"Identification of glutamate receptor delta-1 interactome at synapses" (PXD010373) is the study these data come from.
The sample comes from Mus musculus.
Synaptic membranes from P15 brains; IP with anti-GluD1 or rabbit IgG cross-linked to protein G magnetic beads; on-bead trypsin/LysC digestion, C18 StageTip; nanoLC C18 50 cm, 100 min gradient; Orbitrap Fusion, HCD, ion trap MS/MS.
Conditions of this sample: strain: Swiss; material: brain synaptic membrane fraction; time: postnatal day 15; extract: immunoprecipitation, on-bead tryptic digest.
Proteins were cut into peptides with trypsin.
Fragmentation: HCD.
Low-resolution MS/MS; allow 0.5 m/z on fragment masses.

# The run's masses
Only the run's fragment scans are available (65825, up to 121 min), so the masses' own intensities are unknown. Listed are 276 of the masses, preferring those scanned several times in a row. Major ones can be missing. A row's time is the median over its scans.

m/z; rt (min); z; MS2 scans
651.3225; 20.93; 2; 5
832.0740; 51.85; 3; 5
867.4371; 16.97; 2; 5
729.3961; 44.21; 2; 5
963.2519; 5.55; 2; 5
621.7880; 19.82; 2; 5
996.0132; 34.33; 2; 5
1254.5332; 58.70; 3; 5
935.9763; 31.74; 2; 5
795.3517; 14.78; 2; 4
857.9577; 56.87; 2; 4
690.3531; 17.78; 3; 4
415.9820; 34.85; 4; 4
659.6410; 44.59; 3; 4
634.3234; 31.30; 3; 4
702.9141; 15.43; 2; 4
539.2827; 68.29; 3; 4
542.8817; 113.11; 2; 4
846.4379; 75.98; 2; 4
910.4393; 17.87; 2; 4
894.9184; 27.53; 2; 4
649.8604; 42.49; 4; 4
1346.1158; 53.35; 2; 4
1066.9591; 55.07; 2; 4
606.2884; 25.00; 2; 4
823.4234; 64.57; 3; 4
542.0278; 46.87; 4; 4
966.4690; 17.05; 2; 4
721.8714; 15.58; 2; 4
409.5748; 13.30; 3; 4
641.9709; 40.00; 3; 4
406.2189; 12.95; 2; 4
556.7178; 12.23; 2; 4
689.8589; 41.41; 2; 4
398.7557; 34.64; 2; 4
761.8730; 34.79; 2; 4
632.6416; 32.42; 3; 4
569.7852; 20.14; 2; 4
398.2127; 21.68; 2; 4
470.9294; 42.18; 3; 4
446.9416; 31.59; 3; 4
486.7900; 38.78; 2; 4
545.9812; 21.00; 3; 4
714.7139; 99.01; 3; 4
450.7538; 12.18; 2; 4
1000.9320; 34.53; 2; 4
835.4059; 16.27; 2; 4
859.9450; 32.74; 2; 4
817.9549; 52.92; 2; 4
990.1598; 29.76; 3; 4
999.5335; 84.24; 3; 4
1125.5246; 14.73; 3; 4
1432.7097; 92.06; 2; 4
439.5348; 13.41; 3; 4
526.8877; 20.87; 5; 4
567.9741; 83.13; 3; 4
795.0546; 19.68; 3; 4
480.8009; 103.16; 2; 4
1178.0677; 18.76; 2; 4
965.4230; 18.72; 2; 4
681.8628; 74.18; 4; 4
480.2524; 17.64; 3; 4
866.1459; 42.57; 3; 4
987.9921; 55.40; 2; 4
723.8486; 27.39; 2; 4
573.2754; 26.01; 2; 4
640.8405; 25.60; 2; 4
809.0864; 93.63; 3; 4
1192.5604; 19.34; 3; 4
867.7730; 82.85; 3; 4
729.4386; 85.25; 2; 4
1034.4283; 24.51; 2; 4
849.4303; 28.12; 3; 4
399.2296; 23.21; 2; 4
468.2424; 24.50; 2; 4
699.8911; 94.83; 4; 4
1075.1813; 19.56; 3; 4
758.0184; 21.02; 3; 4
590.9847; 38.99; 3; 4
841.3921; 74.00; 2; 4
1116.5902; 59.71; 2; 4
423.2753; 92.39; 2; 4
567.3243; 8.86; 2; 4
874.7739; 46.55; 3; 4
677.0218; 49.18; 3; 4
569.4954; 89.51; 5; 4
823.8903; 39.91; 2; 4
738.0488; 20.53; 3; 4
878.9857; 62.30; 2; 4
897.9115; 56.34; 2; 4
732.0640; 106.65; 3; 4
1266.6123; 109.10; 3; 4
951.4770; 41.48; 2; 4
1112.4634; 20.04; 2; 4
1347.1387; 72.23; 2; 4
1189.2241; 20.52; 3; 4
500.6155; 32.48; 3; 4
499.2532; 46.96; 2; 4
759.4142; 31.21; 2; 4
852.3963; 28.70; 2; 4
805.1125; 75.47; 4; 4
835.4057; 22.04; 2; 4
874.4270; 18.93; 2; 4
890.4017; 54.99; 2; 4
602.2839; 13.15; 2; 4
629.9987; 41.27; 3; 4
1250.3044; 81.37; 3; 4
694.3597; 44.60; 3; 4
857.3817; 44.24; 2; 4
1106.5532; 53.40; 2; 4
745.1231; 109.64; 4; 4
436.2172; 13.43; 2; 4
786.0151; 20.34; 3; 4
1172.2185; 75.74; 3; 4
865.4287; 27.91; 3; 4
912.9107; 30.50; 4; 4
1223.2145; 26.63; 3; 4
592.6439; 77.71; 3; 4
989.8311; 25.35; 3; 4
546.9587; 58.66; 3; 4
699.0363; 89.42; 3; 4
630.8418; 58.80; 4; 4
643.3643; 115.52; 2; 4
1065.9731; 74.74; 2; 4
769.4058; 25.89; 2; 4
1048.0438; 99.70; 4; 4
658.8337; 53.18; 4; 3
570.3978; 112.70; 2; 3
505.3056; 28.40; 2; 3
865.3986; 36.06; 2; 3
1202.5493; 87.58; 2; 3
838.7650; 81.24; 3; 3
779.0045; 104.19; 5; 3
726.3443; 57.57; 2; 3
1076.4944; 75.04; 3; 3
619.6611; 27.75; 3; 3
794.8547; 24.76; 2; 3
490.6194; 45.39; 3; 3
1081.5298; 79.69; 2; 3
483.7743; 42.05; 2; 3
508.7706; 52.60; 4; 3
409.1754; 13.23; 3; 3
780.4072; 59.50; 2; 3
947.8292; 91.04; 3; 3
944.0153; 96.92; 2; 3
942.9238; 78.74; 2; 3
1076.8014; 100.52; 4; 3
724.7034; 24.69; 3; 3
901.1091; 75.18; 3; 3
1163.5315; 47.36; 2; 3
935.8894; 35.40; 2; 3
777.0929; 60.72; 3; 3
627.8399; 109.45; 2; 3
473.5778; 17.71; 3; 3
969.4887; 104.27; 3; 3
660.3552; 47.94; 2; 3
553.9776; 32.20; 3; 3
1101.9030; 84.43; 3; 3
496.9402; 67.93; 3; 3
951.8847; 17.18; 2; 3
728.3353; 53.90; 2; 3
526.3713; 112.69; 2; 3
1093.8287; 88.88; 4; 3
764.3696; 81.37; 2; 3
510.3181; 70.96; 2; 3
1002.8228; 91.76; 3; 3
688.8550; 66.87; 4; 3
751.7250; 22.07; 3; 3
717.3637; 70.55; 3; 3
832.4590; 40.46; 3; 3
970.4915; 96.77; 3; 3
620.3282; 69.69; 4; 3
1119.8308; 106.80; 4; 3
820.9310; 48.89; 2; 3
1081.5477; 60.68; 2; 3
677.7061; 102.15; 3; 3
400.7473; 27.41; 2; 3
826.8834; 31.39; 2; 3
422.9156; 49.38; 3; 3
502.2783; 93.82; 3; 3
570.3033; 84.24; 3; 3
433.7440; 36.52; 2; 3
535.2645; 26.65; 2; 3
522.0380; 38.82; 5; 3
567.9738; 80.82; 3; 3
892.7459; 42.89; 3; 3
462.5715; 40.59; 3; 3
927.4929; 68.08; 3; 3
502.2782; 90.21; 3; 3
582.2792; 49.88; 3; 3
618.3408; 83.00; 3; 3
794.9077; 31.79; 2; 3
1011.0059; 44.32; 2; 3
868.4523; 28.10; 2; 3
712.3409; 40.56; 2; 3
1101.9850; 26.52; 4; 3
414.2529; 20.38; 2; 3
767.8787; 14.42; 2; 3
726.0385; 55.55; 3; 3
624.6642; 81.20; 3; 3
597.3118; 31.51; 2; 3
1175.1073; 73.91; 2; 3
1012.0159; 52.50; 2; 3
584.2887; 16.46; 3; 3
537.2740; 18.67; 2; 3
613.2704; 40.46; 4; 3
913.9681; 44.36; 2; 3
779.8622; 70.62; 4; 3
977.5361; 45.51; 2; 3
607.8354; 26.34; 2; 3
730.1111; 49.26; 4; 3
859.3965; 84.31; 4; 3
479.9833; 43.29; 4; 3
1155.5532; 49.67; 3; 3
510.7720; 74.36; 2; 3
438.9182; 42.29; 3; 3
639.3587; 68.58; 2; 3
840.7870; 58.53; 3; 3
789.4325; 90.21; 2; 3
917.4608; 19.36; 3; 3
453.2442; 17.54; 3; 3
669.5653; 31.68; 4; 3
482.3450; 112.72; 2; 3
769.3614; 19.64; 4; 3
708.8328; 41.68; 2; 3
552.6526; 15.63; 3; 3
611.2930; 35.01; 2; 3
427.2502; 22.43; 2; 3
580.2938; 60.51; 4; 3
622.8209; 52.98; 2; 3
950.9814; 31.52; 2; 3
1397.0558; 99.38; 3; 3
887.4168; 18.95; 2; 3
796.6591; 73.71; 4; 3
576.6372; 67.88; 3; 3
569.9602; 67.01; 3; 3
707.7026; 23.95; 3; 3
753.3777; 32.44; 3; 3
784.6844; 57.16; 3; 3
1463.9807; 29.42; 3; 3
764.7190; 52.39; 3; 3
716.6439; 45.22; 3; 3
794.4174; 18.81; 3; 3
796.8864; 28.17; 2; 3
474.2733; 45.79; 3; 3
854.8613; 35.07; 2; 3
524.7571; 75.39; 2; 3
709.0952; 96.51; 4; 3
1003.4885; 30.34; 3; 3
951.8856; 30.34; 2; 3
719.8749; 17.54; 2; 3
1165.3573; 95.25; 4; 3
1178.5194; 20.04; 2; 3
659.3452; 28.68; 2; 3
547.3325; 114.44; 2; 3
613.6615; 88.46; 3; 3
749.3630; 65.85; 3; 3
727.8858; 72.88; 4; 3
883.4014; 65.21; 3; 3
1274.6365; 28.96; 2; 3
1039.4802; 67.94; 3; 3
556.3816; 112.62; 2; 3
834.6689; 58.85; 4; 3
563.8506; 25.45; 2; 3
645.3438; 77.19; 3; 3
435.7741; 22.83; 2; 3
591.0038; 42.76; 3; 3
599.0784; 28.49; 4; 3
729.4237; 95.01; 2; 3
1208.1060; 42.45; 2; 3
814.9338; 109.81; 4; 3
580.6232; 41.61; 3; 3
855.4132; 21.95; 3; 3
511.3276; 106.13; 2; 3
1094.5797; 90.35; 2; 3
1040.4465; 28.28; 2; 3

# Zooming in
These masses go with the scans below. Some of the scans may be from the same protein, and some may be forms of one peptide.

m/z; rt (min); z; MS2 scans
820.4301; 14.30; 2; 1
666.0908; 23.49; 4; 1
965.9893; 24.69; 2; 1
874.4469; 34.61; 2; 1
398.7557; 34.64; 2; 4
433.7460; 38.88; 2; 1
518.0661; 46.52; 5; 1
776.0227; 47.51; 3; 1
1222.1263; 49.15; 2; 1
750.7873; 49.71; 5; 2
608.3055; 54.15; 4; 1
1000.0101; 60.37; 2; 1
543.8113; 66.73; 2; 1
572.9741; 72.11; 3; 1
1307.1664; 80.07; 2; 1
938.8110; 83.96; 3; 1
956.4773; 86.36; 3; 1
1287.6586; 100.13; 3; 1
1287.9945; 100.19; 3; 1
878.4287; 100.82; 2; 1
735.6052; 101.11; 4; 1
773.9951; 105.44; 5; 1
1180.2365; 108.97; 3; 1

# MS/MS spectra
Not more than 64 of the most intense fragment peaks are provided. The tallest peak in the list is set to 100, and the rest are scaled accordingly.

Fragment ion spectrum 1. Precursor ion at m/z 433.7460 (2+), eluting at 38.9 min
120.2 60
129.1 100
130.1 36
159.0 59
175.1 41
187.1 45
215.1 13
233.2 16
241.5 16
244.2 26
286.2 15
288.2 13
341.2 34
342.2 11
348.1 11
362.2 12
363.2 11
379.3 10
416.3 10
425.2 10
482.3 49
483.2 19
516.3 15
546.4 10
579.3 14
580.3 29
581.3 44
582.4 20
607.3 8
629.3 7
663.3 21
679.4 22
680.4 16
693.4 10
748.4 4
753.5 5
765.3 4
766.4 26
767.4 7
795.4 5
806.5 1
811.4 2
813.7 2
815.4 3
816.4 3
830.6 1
Annotation:
a2 159.0
y1 175.1
b2 187.1
b3 286.2
y2 288.2
y3 425.2
y4 482.3
y4 isotope 483.2
b6 579.3
y5 581.3
y5 isotope 582.4
y6 680.4
y7 795.4
Candidate peptides:
1. ADVVGHLR | 99%
From: Regulating synaptic membrane exocytosis protein 1 (Rims1, Q99NE5)

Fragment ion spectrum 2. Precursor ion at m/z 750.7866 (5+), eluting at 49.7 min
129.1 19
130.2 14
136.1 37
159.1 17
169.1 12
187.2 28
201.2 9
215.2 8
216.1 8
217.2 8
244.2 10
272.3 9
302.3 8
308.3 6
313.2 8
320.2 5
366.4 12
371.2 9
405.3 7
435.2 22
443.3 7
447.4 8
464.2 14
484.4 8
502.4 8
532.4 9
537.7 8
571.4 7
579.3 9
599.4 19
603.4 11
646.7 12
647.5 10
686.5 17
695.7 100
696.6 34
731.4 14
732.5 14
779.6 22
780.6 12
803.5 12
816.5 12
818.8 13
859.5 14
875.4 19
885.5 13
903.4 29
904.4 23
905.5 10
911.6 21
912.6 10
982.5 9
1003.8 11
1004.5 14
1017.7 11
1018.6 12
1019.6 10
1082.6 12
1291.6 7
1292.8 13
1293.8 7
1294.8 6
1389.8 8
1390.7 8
Annotation:
a1 or y1-18 129.1
immonium Y 136.1
y2-17 217.2
b2 320.2
b6^2 366.4
y3 371.2
b3 435.2
y4 484.4
b4 532.4
b5 or y5-18 603.4
y13^2 695.7
b6 731.4
y15^2 779.6
y7-18 803.5
a8 875.4
b8 903.4
b9-18 982.5
y10 1082.6
b12 1291.6
y12 1292.8
y12 isotope 1293.8
y13 1389.8
y13 isotope 1390.7
Candidate peptides:
1. RYDPAQATPPPPPLPSQYSQPAPPLSSSSLHIHSK selected as M+1 | 80%
2. anything else | 20%
From: Tight junction protein 1 (Tjp1, P39447), if the peptide is right

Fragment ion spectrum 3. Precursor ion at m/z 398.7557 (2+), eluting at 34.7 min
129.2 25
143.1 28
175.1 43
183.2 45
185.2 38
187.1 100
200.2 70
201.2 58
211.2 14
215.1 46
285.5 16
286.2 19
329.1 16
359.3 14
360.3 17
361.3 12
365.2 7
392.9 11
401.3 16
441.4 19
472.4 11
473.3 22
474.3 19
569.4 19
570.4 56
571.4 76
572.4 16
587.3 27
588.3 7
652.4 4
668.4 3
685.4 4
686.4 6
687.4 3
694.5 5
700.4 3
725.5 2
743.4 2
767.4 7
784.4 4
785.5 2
Annotation:
y1 175.1
a2 200.2
b2-17 211.2
y5^2 285.5
y3 359.3
y4 472.4
y5 569.4
Candidate peptides:
1. NLPLALR | 60%
2. anything else | 40%

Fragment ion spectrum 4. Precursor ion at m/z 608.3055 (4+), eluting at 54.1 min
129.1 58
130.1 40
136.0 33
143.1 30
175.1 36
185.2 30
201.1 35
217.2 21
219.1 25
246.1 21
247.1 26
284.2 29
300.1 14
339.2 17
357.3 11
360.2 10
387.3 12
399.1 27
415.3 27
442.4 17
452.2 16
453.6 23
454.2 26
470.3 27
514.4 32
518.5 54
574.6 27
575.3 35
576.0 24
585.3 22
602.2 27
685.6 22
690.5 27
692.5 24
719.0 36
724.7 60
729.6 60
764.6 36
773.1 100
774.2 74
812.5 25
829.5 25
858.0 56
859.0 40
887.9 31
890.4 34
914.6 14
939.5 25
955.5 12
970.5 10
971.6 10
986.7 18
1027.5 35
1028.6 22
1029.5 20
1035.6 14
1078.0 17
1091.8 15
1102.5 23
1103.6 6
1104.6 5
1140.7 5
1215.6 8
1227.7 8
Annotation:
y1-18 129.1
immonium Y 136.0
a2 219.1
y2 246.1
b2 247.1
b4 415.3
y4-18 452.2
y4 470.3
y9^2 514.4
b6-18 585.3
b12^2 602.2
y13^2 729.6
y14^2 or b8 773.1
y15^2 829.5
y16^2 858.0
y8 890.4
y17^2 914.6
b10-18 955.5
y9 1027.5
y9 isotope 1028.6
y10 1140.7
y11 1227.7
Candidate peptides:
1. MDPASTLGLSTESIHGYSLSHVK | 99%
From: Neuron navigator 1 (Nav1, Q8CH77)

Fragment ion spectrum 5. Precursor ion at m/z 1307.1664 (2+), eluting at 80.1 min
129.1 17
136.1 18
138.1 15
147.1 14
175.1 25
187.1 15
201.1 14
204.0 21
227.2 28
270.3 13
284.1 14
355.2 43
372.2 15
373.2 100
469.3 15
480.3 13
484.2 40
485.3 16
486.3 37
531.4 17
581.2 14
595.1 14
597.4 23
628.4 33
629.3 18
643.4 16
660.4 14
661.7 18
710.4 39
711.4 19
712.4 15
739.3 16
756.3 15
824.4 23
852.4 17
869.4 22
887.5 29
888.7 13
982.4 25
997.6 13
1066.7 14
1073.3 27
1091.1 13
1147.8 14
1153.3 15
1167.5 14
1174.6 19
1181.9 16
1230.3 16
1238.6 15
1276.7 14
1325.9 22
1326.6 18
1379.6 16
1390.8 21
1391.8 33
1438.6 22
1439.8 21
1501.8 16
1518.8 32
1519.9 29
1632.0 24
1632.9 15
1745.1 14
Annotation:
y1-18 129.1
y1 147.1
y3-18 355.2
y3 373.2
y4-17 469.3
y4 486.3
b7-17 739.3
b7 756.3
b8-17 852.4
b8 869.4
y8 887.5
y8 isotope 888.7
b9 982.4
y11 1174.6
y13 1390.8
y14-17 1501.8
y14 1518.8
y14 isotope 1519.9
y15 1632.0
y15 isotope 1632.9
y16 1745.1
Candidate peptides:
1. NSAPEQELLLQDTTSVSNSLLPEK | 90%
From: Glucose-fructose oxidoreductase domain-containing protein 1 (Gfod1, Q3UHD2)

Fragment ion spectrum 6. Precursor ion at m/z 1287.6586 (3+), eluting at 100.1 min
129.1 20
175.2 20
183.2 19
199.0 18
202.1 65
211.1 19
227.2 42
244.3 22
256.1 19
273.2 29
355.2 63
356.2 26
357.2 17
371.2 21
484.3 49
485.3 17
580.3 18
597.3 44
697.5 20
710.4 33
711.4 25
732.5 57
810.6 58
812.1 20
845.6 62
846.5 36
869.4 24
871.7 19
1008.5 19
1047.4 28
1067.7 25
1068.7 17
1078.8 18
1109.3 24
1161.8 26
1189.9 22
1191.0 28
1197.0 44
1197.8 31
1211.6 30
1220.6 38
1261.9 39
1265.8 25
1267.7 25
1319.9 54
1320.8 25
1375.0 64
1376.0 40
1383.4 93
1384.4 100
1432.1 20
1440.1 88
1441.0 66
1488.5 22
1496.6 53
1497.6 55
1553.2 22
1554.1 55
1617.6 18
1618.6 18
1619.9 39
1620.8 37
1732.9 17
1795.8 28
Annotation:
y1 175.2
b2 202.1
b3-17 256.1
b3 273.2
y12^2 697.5
y6 732.5
y14^2 810.6
y7 845.6
y7 isotope 846.5
b8 869.4
y19^2 1067.7
y29^3 1078.8
y32^3 1197.0
y22^2 1211.6
y33^3 1220.6
y23^2 1261.9
y11 1265.8
y25^2 1383.4
y26^2 1440.1
y27^2 1496.6
y28^2 1553.2
y29^2 1617.6
y14 1619.9
y14 isotope 1620.8
y15 1732.9
b17-18 1795.8
Candidate peptides:
1. NSAPEQELLLQDTTSVSNSLLPEKAFSDIPSPYLR selected as M+1 | 45%
2. NSAPEQELLLQDTTSVSN[Deamidated]SLLPEKAFSDIPSPYLR | 20%
3. NSAPEQELLLQ[Deamidated]DTTSVSNSLLPEKAFSDIPSPYLR | 10%
4. anything else | 25%
From: Glucose-fructose oxidoreductase domain-containing protein 1 (Gfod1, Q3UHD2), if the peptide is right

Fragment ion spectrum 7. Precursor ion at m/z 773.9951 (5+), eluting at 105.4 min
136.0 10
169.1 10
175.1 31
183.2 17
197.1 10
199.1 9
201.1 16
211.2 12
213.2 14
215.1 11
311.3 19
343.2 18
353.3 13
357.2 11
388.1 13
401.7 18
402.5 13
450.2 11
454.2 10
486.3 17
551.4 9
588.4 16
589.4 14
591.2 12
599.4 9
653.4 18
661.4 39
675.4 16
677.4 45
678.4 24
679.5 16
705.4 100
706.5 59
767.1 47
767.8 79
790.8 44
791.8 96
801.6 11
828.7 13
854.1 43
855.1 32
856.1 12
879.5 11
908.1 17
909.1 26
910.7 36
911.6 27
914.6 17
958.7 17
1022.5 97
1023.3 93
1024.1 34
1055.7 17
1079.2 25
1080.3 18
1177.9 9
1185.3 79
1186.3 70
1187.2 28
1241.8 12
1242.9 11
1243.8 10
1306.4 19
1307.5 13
Annotation:
y1 175.1
y3^2 211.2
b3 311.3
b7^2 353.3
b8^2 401.7
b9^2 450.2
b6-18 588.4
y5 591.2
b7 705.4
b7 isotope 706.5
y20^3 790.8
y14^2 854.1
y15^2 910.7
y17^2 or y26^3 1022.5
y18^2 1079.2
y20^2 1185.3
y21^2 1241.8
y22^2 1306.4
Candidate peptides:
1. GPRPPTVPPPMQELPDLSHLTEEERNIIMAVMDR | 90%
From: Regulating synaptic membrane exocytosis protein 1 (Rims1, Q99NE5)

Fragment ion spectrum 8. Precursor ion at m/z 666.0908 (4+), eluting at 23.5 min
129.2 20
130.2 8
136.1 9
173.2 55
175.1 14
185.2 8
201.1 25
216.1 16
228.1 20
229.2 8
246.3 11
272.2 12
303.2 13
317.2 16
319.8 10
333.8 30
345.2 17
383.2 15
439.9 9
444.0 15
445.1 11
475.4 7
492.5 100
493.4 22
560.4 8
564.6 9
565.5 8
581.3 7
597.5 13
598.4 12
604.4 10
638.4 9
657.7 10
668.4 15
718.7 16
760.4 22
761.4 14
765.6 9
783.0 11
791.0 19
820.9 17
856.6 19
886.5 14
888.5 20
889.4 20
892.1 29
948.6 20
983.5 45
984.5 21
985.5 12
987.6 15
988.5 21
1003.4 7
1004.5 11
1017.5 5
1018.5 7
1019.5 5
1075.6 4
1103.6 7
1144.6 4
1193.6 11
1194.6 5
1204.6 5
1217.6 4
Annotation:
immonium Y 136.1
b3^2 173.2
y1 175.1
b5^2 303.2
a3 317.2
b3 345.2
b4-17 475.4
b4 or b8^2 492.5
b15^3 581.3
b8 983.5
b8 isotope 984.5
Candidate peptides:
1. EKSM[Oxidation]LLHKQPLSNSMLNNYIER | 80%
2. EKSMLLHKQPLSNSM[Oxidation]LNNYIER | 5%
3. anything else | 15%
From: Predicted gene 6377 (Gm6377, Q8BHV4)

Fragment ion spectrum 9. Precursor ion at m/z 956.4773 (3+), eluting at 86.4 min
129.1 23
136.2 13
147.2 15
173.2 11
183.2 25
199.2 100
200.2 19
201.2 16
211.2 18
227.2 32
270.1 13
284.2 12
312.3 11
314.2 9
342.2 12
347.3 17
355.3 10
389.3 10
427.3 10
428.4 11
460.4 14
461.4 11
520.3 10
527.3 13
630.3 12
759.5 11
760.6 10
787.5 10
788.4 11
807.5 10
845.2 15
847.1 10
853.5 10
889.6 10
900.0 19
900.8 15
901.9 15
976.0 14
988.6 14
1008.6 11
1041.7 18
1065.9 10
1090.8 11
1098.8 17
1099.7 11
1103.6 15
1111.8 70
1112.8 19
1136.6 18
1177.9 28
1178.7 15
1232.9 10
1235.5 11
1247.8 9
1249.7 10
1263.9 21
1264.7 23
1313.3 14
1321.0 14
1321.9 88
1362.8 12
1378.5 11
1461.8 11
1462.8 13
Annotation:
y1-18 129.1
y1 147.2
a2 199.2
b2 227.2
a3 314.2
b3 342.2
y3 347.3
y4 460.4
y6 630.3
y7 759.5
y16^2 901.9
y9 988.6
y19^2 1098.8
y10 1103.6
y21^2 1177.9
y22^2 1235.5
y23^2 1263.9
y24^2 1321.0
y13 1461.8
Candidate peptides:
1. IIDGDGTDMFDIITEKDTQEGIITVK | 99%
From: Cadherin-10 (Cdh10, P70408)

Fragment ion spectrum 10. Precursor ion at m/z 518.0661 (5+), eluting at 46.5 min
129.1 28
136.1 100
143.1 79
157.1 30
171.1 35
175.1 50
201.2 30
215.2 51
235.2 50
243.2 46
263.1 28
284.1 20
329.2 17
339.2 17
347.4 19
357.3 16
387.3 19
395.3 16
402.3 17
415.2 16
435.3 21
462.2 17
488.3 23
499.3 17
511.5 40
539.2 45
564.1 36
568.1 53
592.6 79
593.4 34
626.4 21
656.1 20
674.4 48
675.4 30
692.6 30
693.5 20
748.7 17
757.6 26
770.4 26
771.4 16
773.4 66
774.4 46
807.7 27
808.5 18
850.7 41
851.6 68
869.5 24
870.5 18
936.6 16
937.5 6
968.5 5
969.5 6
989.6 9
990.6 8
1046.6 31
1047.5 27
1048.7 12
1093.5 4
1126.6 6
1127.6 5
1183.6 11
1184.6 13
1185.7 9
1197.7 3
Compared with scan 4, this peptide measures about 156.10 Da heavier. The peaks in common include scan 4's b4. Moved by the same mass, divided by the ion's charge: that scan's y2 to 402.3 (y3 here), y4 to 626.4 (y5 here), y8 to 1046.6 (y9 here), y9 to 1183.6 (y10 here), y9^2 to 592.6 (y10^2 here).
Annotation:
immonium Y 136.1
y1-18 157.1
y1 175.1
y3 402.3
b4 415.2
y12^3 462.2
y4 539.2
y10^2 592.6
y5 626.4
y12^2 692.6
b8 773.4
y14^2 807.7
y15^2 850.7
y8 989.6
y9 1046.6
y10 1183.6
b23-18^2 1197.7
Candidate peptides:
1. MDPASTLGLSTESIHGYSLSHVKR | 99%
From: Neuron navigator 1 (Nav1, Q8CH77)

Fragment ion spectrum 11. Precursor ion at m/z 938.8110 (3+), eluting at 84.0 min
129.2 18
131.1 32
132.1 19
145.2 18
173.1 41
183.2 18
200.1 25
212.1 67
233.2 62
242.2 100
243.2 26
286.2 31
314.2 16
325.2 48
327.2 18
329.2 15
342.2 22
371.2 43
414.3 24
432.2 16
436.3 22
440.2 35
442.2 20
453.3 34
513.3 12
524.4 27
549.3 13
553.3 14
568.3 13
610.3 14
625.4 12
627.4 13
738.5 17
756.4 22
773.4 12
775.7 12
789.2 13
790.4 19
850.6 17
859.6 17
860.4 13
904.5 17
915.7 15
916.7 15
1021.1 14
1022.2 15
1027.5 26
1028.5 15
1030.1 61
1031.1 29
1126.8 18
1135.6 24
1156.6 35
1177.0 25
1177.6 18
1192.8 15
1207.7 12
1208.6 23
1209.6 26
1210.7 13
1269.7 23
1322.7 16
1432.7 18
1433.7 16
Annotation:
y2 233.2
b2 242.2
y3-18 286.2
b3 371.2
y4-18 or a4 414.3
y4 432.2
b4 442.2
b5 513.3
b6-17 610.3
b6 627.4
y7-18 738.5
y7 756.4
b7-17 773.4
b7 790.4
b15-18^2 850.6
b15^2 859.6
b18-18^2 1021.1
b18^2 1030.1
b20-18^2 1126.8
b20^2 1135.6
Candidate peptides:
1. LQEAANYIESPDRETILDPNLQATL | 99%
From: Neuron navigator 1 (Nav1, Q8CH77)

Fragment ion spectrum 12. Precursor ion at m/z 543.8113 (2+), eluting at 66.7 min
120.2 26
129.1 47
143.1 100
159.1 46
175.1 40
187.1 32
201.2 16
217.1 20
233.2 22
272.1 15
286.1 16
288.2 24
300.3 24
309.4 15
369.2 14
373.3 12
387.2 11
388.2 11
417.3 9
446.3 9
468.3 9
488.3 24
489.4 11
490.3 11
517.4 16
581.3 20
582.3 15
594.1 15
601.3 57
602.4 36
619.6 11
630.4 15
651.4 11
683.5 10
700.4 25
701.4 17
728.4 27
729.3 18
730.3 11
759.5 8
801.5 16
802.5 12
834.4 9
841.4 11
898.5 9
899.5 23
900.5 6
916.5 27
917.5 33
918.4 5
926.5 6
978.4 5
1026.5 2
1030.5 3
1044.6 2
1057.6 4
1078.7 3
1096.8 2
Annotation:
a2 159.1
y1 175.1
b2 187.1
y2 288.2
b4-18 369.2
b4 387.2
y6 700.4
b7 728.4
Candidate peptides:
1. EGSIILDAIR | 40%
2. DLASVNNLLK | 25%
3. anything else | 35%
From: ER degradation-enhancing alpha-mannosidase-like protein 3 (Edem3, Q2HXL6), if the peptide is right

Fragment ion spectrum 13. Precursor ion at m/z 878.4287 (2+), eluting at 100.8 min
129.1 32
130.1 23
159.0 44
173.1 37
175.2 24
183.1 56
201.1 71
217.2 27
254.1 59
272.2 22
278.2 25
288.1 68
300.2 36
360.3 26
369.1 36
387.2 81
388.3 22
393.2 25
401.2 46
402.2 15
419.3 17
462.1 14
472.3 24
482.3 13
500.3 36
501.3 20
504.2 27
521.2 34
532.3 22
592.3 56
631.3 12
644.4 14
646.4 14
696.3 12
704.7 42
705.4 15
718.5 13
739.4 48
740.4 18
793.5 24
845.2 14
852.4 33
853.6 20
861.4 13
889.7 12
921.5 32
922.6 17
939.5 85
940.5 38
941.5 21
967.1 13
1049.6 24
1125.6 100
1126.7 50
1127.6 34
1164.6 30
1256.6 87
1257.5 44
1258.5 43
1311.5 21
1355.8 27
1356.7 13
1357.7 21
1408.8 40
Annotation:
y1-18 129.1
immonium W 159.0
a2 173.1
b2-18 183.1
b2 201.1
b3-18 254.1
b3 272.2
y2 278.2
y3 393.2
b4 401.2
b4 isotope 402.2
a5 472.3
b5-18 482.3
b5 500.3
y4-17 504.2
y4 521.2
y5 592.3
b6 631.3
y6 739.4
y6 isotope 740.4
y7 852.4
y7 isotope 853.6
y8 939.5
y8 isotope 940.5
y9 1125.6
y9 isotope 1126.7
b10 1164.6
y10 1256.6
y10 isotope 1257.5
y11 1355.8
y11 isotope 1356.7
Candidate peptides:
1. ISAEVMWSLFAQDMK | 99%
From: Protein unc-13 homolog A (Unc13a, Q4KUS2)

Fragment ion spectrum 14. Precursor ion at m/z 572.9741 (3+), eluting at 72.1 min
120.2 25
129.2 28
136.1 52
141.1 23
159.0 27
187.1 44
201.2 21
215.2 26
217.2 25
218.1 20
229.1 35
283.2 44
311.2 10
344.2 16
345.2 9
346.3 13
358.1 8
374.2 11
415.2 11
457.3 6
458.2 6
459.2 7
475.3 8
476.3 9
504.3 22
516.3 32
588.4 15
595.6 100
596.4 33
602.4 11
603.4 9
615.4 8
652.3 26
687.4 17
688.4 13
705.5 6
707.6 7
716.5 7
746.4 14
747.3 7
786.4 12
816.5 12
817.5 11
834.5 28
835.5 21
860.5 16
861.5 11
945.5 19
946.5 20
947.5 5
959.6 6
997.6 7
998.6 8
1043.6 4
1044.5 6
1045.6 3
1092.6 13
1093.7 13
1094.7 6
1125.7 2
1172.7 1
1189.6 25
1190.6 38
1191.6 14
Annotation:
immonium F 120.2
y1-18 129.2
a2 159.0
b2 187.1
y2-17 201.2
y2 218.1
y6^2 344.2
y3 346.3
b4 415.2
y4-18 457.3
y4 475.3
y5 588.4
y10^2 595.6
y11^2 652.3
y6 687.4
y12-18^2 707.6
y12^2 716.5
y7 816.5
y8 945.5
y9 1092.6
y10 1189.6
Candidate peptides:
1. ADVEIPFEEVLEKAK | 99%
From: Wolframin (Wfs1, P56695)

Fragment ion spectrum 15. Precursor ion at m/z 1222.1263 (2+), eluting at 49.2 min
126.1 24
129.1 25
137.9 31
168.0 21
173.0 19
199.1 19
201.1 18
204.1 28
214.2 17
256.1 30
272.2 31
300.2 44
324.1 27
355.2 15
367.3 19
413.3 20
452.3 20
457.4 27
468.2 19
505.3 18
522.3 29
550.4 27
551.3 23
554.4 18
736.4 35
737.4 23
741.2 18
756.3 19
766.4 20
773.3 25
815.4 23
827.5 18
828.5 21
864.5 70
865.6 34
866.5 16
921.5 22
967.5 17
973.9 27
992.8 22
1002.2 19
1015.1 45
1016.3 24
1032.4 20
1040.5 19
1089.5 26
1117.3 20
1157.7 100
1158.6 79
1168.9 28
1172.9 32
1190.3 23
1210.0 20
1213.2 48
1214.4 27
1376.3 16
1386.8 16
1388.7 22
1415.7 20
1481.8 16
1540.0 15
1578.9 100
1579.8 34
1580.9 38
Annotation:
y1-18 129.1
a2 173.0
b2 201.1
a3 272.2
b3 300.2
y3 367.3
b4 413.3
y4 468.2
b5 550.4
b6 736.4
y7 766.4
b7 864.5
b7 isotope 865.6
y14 1481.8
y15 1578.9
y15 isotope 1579.8
Candidate peptides:
1. SIVIHWQPPSSTTQNGQITGYK selected as M+1 | 90%
From: Neogenin (Neo1, P97798)

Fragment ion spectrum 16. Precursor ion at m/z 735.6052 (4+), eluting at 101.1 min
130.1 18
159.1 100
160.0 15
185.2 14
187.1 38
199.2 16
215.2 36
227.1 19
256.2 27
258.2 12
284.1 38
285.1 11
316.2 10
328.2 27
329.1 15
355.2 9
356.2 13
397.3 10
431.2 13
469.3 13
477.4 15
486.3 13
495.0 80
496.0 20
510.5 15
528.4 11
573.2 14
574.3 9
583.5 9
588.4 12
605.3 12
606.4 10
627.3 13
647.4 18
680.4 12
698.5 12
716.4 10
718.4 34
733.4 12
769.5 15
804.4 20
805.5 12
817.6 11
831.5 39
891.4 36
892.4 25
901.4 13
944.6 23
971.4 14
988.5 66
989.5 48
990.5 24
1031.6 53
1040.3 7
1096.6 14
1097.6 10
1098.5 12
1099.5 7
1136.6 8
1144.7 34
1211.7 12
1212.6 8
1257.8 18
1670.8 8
Annotation:
y1-17 130.1
immonium W 159.1
y4 477.4
y9^2 495.0
b5 573.2
y5 605.3
y6-17 716.4
y6 733.4
b7 or b13-18^2 769.5
y7 804.4
y7 isotope 805.5
y8 891.4
y8 isotope 892.4
y9-17 971.4
y9 988.5
y9 isotope 989.5
Candidate peptides:
1. AAWEDPVEWVRDTLPWPSAQQDQSK | 90%
From: Neuron navigator 1 (Nav1, Q8CH77)

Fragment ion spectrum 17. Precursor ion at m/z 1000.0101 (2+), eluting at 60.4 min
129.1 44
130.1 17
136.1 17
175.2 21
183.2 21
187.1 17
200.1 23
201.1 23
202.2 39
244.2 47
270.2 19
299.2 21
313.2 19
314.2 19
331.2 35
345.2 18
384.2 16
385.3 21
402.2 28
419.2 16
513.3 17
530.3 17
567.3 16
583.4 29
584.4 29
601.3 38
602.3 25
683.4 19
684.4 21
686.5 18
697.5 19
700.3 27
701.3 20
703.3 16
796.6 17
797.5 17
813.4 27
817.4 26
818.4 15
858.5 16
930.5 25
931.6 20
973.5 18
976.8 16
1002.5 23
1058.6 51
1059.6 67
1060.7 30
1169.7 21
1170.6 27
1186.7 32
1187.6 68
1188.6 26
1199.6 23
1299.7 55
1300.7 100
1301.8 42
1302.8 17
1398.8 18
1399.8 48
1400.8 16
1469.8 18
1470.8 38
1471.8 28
Annotation:
y1-18 129.1
b2 202.2
y2 244.2
b3-18 313.2
b3-17 314.2
b3 331.2
y3 345.2
b4-18 384.2
b4-17 385.3
b4 402.2
b5-17 513.3
b5 530.3
b6-18 583.4
b6-17 584.4
b6 601.3
b7-17 683.4
b7 700.3
y7 703.3
b8 813.4
y8 817.4
y8 isotope 818.4
y9 930.5
y11 1058.6
y12 1186.7
y13 1299.7
y14 1398.8
y15 1469.8
Candidate peptides:
1. NSEAQAVIQGALNASEATPK | 99%
From: Neuron navigator 1 (Nav1, Q8CH77)

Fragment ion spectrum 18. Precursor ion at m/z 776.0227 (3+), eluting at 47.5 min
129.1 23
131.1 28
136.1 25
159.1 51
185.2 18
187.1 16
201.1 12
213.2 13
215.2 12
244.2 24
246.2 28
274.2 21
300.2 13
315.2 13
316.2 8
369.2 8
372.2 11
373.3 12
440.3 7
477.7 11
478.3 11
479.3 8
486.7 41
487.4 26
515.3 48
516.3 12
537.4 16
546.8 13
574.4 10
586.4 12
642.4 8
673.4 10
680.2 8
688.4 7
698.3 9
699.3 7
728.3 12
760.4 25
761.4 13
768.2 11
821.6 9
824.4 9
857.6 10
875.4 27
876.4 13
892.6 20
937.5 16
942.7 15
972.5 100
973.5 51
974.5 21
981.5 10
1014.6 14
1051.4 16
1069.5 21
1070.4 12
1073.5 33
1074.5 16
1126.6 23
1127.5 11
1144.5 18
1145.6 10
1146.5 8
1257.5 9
Annotation:
y1-18 129.1
a2 131.1
immonium Y 136.1
b2 159.1
y2 244.2
b3 246.2
b4-18 315.2
y10^2 486.7
y5 515.3
y5 isotope 516.3
y11^2 537.4
y6 586.4
y7 673.4
b7-18 680.2
b7 698.3
y8 760.4
y8 isotope 761.4
y9 875.4
y9 isotope 876.4
y10 972.5
y10 isotope 973.5
b10-18 1051.4
b10 1069.5
b10 isotope 1070.4
y11 1073.5
y11 isotope 1074.5
y12-18 1126.6
y12-18 isotope 1127.5
y12 1144.5
y12 isotope 1145.6
Candidate peptides:
1. SASSYSDIEEIATPDSSAPSSPK | 99%
From: Neuron navigator 1 (Nav1, Q8CH77)

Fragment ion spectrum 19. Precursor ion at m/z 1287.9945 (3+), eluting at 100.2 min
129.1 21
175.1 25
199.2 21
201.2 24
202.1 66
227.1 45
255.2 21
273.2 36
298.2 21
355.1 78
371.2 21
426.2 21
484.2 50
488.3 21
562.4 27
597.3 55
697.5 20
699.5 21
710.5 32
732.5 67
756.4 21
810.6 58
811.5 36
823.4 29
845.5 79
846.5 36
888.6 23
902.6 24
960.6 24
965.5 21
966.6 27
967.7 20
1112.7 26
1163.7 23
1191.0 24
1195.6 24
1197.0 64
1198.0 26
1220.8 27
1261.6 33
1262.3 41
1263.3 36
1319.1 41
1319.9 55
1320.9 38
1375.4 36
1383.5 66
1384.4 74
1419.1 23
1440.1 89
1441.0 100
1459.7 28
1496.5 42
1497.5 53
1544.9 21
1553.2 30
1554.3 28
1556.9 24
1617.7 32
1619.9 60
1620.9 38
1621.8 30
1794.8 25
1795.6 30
Annotation:
y1 175.1
b2 202.1
b3-18 255.2
b3 273.2
y12^2 697.5
y6 732.5
b7 756.4
y14^2 810.6
y7 845.5
y7 isotope 846.5
y8 960.6
b9-17 965.5
y32-18^3 or y32-17^3 1191.0
a11 1195.6
y32^3 1197.0
y23^2 1261.6
y24^2 1319.1
y25^2 1383.5
y26^2 1440.1
y27^2 1496.5
y28^2 1553.2
y29^2 1617.7
y14 1619.9
y14 isotope 1620.9
y32^2 1794.8
Candidate peptides:
1. NSAPEQELLLQDTTSVSNSLLPEKAFSDIPSPYLR selected as M+2 | 85%
2. anything else | 15%
From: Glucose-fructose oxidoreductase domain-containing protein 1 (Gfod1, Q3UHD2)

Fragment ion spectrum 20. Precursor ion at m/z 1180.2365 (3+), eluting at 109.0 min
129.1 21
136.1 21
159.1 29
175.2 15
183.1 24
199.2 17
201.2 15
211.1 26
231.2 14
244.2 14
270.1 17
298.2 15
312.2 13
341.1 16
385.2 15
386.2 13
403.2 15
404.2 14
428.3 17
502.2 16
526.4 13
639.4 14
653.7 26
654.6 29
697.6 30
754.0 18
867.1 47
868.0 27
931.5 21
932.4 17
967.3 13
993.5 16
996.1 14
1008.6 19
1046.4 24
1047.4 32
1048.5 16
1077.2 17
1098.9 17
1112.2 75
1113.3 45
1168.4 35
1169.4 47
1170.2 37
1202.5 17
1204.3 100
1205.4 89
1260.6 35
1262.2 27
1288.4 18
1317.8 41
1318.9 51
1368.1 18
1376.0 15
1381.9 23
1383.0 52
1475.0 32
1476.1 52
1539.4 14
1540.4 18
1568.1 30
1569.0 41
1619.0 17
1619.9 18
Annotation:
immonium Y 136.1
immonium W 159.1
y1 or b2 175.2
y12^2 697.6
y13^2 754.0
y15^2 867.1
y16^2 931.5
y17^2 996.1
y18^2 1046.4
y19^2 1112.2
y20^2 1168.4
b11 1202.5
y21^2 1204.3
y22^2 1260.6
y23^2 1317.8
y24^2 1381.9
y25^2 1475.0
y27^2 1568.1
Candidate peptides:
1. SSQTGEWQNIAIMTEEPELSPAYLISEAMRR selected as M+1 | 85%
2. anything else | 15%
From: Glucose-fructose oxidoreductase domain-containing protein 1 (Gfod1, Q3UHD2)

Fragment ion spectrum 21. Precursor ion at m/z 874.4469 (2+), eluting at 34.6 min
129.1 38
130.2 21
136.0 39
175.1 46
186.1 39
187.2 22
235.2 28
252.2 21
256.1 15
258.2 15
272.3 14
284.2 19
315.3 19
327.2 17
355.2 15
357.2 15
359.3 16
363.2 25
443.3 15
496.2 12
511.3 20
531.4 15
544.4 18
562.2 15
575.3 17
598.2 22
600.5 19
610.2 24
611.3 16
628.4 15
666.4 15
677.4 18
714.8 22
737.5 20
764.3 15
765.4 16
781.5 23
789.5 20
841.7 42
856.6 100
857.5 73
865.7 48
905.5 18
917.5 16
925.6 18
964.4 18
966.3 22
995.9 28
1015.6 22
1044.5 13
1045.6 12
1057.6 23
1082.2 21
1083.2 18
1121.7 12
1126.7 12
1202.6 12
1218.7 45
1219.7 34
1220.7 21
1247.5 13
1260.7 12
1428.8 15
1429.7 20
Annotation:
y1 175.1
b2 186.1
b3 315.3
y4-18 531.4
b11^2 600.5
b6-17 610.2
b7 764.3
y7 856.6
precursor-18^2 865.7
y9 1121.7
y10 1218.7
y10 isotope 1219.7
Candidate peptides:
1. NAESQPHQPPLNIFR | 98%
From: Regulating synaptic membrane exocytosis protein 1 (Rims1, Q99NE5)

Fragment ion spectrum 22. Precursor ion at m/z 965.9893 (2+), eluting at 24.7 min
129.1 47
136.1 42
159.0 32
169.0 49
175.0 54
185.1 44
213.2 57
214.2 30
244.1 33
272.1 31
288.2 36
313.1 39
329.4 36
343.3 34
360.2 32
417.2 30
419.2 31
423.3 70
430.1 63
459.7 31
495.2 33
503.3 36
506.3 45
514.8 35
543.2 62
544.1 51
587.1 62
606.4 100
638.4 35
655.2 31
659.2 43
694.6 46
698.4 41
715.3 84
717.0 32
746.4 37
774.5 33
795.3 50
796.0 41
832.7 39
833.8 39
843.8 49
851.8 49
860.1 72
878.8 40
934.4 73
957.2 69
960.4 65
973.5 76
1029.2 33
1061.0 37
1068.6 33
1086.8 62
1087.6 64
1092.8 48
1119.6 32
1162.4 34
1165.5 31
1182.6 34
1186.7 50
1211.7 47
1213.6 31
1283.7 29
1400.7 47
Annotation:
y1 175.0
a2 185.1
b2 213.2
y2 288.2
y5 659.2
y12^2 694.6
b7 746.4
y14^2 795.3
y15^2 860.1
precursor-18^2 957.2
y9 1086.8
y11-17 1283.7
Candidate peptides:
1. LVESDSDVNANKEELLR | 99%
From: Neuron navigator 1 (Nav1, Q8CH77)

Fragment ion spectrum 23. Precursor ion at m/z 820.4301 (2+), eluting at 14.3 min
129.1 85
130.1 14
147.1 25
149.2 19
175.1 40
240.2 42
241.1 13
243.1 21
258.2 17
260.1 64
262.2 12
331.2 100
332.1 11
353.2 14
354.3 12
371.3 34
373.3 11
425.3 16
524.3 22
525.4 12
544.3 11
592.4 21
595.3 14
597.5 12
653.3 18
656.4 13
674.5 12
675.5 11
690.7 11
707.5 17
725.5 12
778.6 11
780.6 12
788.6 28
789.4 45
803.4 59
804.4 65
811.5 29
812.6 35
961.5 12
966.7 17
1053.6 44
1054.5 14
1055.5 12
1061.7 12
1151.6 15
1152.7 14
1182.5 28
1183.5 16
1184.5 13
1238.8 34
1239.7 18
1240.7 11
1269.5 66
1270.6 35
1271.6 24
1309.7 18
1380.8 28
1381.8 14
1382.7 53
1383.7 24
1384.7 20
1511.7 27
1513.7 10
Annotation:
y1-18 129.1
y1 147.1
b2 243.1
y2 260.1
y3 331.2
b3-18 353.2
b3 371.3
y7-18 707.5
y7 725.5
precursor-18^2 811.5
y8 812.6
y11 1269.5
y11 isotope 1270.6
b11 1309.7
b12 or y12-17 1380.8
Candidate peptides:
1. IEQDWRSTVHGALK | 98%
From: Wolframin (Wfs1, P56695)

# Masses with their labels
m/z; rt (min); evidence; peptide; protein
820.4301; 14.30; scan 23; IEQDWRSTVHGALK; Wfs1
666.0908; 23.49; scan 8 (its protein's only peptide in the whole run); EKSM[Oxidation]LLHKQPLSNSMLNNYIER (site uncertain); Predicted gene 6377 (Q8BHV4) (rests on one peptide)
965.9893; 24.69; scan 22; LVESDSDVNANKEELLR; Nav1
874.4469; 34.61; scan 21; NAESQPHQPPLNIFR; Rims1
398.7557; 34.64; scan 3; NLPLALR (uncertain); -
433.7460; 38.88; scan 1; ADVVGHLR; Rims1
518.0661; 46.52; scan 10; MDPASTLGLSTESIHGYSLSHVKR; Nav1
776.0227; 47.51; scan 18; SASSYSDIEEIATPDSSAPSSPK; Nav1
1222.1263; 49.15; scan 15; SIVIHWQPPSSTTQNGQITGYK selected as M+1; Neo1
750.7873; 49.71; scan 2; RYDPAQATPPPPPLPSQYSQPAPPLSSSSLHIHSK selected as M+1 (uncertain); Tjp1, if the peptide is right
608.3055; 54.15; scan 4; MDPASTLGLSTESIHGYSLSHVK; Nav1
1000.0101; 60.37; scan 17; NSEAQAVIQGALNASEATPK; Nav1
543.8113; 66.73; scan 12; EGSIILDAIR (only a guess); Edem3, if the peptide is right
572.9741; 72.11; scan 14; ADVEIPFEEVLEKAK; Wfs1
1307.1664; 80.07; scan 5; NSAPEQELLLQDTTSVSNSLLPEK; Gfod1
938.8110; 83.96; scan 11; LQEAANYIESPDRETILDPNLQATL; Nav1
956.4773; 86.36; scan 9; IIDGDGTDMFDIITEKDTQEGIITVK; Cdh10
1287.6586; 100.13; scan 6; NSAPEQELLLQDTTSVSNSLLPEKAFSDIPSPYLR selected as M+1 (only a guess); Gfod1, if the peptide is right
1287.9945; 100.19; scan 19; NSAPEQELLLQDTTSVSNSLLPEKAFSDIPSPYLR selected as M+2; Gfod1
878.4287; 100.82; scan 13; ISAEVMWSLFAQDMK; Unc13a
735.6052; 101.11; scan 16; AAWEDPVEWVRDTLPWPSAQQDQSK; Nav1
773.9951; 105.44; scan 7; GPRPPTVPPPMQELPDLSHLTEEERNIIMAVMDR; Rims1
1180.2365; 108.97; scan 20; SSQTGEWQNIAIMTEEPELSPAYLISEAMRR selected as M+1; Gfod1

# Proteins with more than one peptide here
- Scans 1, 7 and 21: 3 peptides of Regulating synaptic membrane exocytosis protein 1 (Rims1, Q99NE5). These scans cover residues 9-42, 72-86 and 479-486 of its 1463 residues.
- Scans 4, 10, 11, 16, 17, 18 and 22: 7 peptides of Neuron navigator 1 (Nav1, Q8CH77). These scans cover residues 1151-1170, 1231-1253, 1471-1494, 1696-1712, 1784-1808 and 1851-1875 of its 1875 residues.
- Scans 5, 19 and 20: 3 peptides of Glucose-fructose oxidoreductase domain-containing protein 1 (Gfod1, Q3UHD2). These scans cover residues 270-304 and 353-383 of its 390 residues. Scan 6 may belong here too.
- Scans 14 and 23: 2 peptides of Wolframin (Wfs1, P56695). These scans cover residues 83-97 and 863-876 of its 890 residues.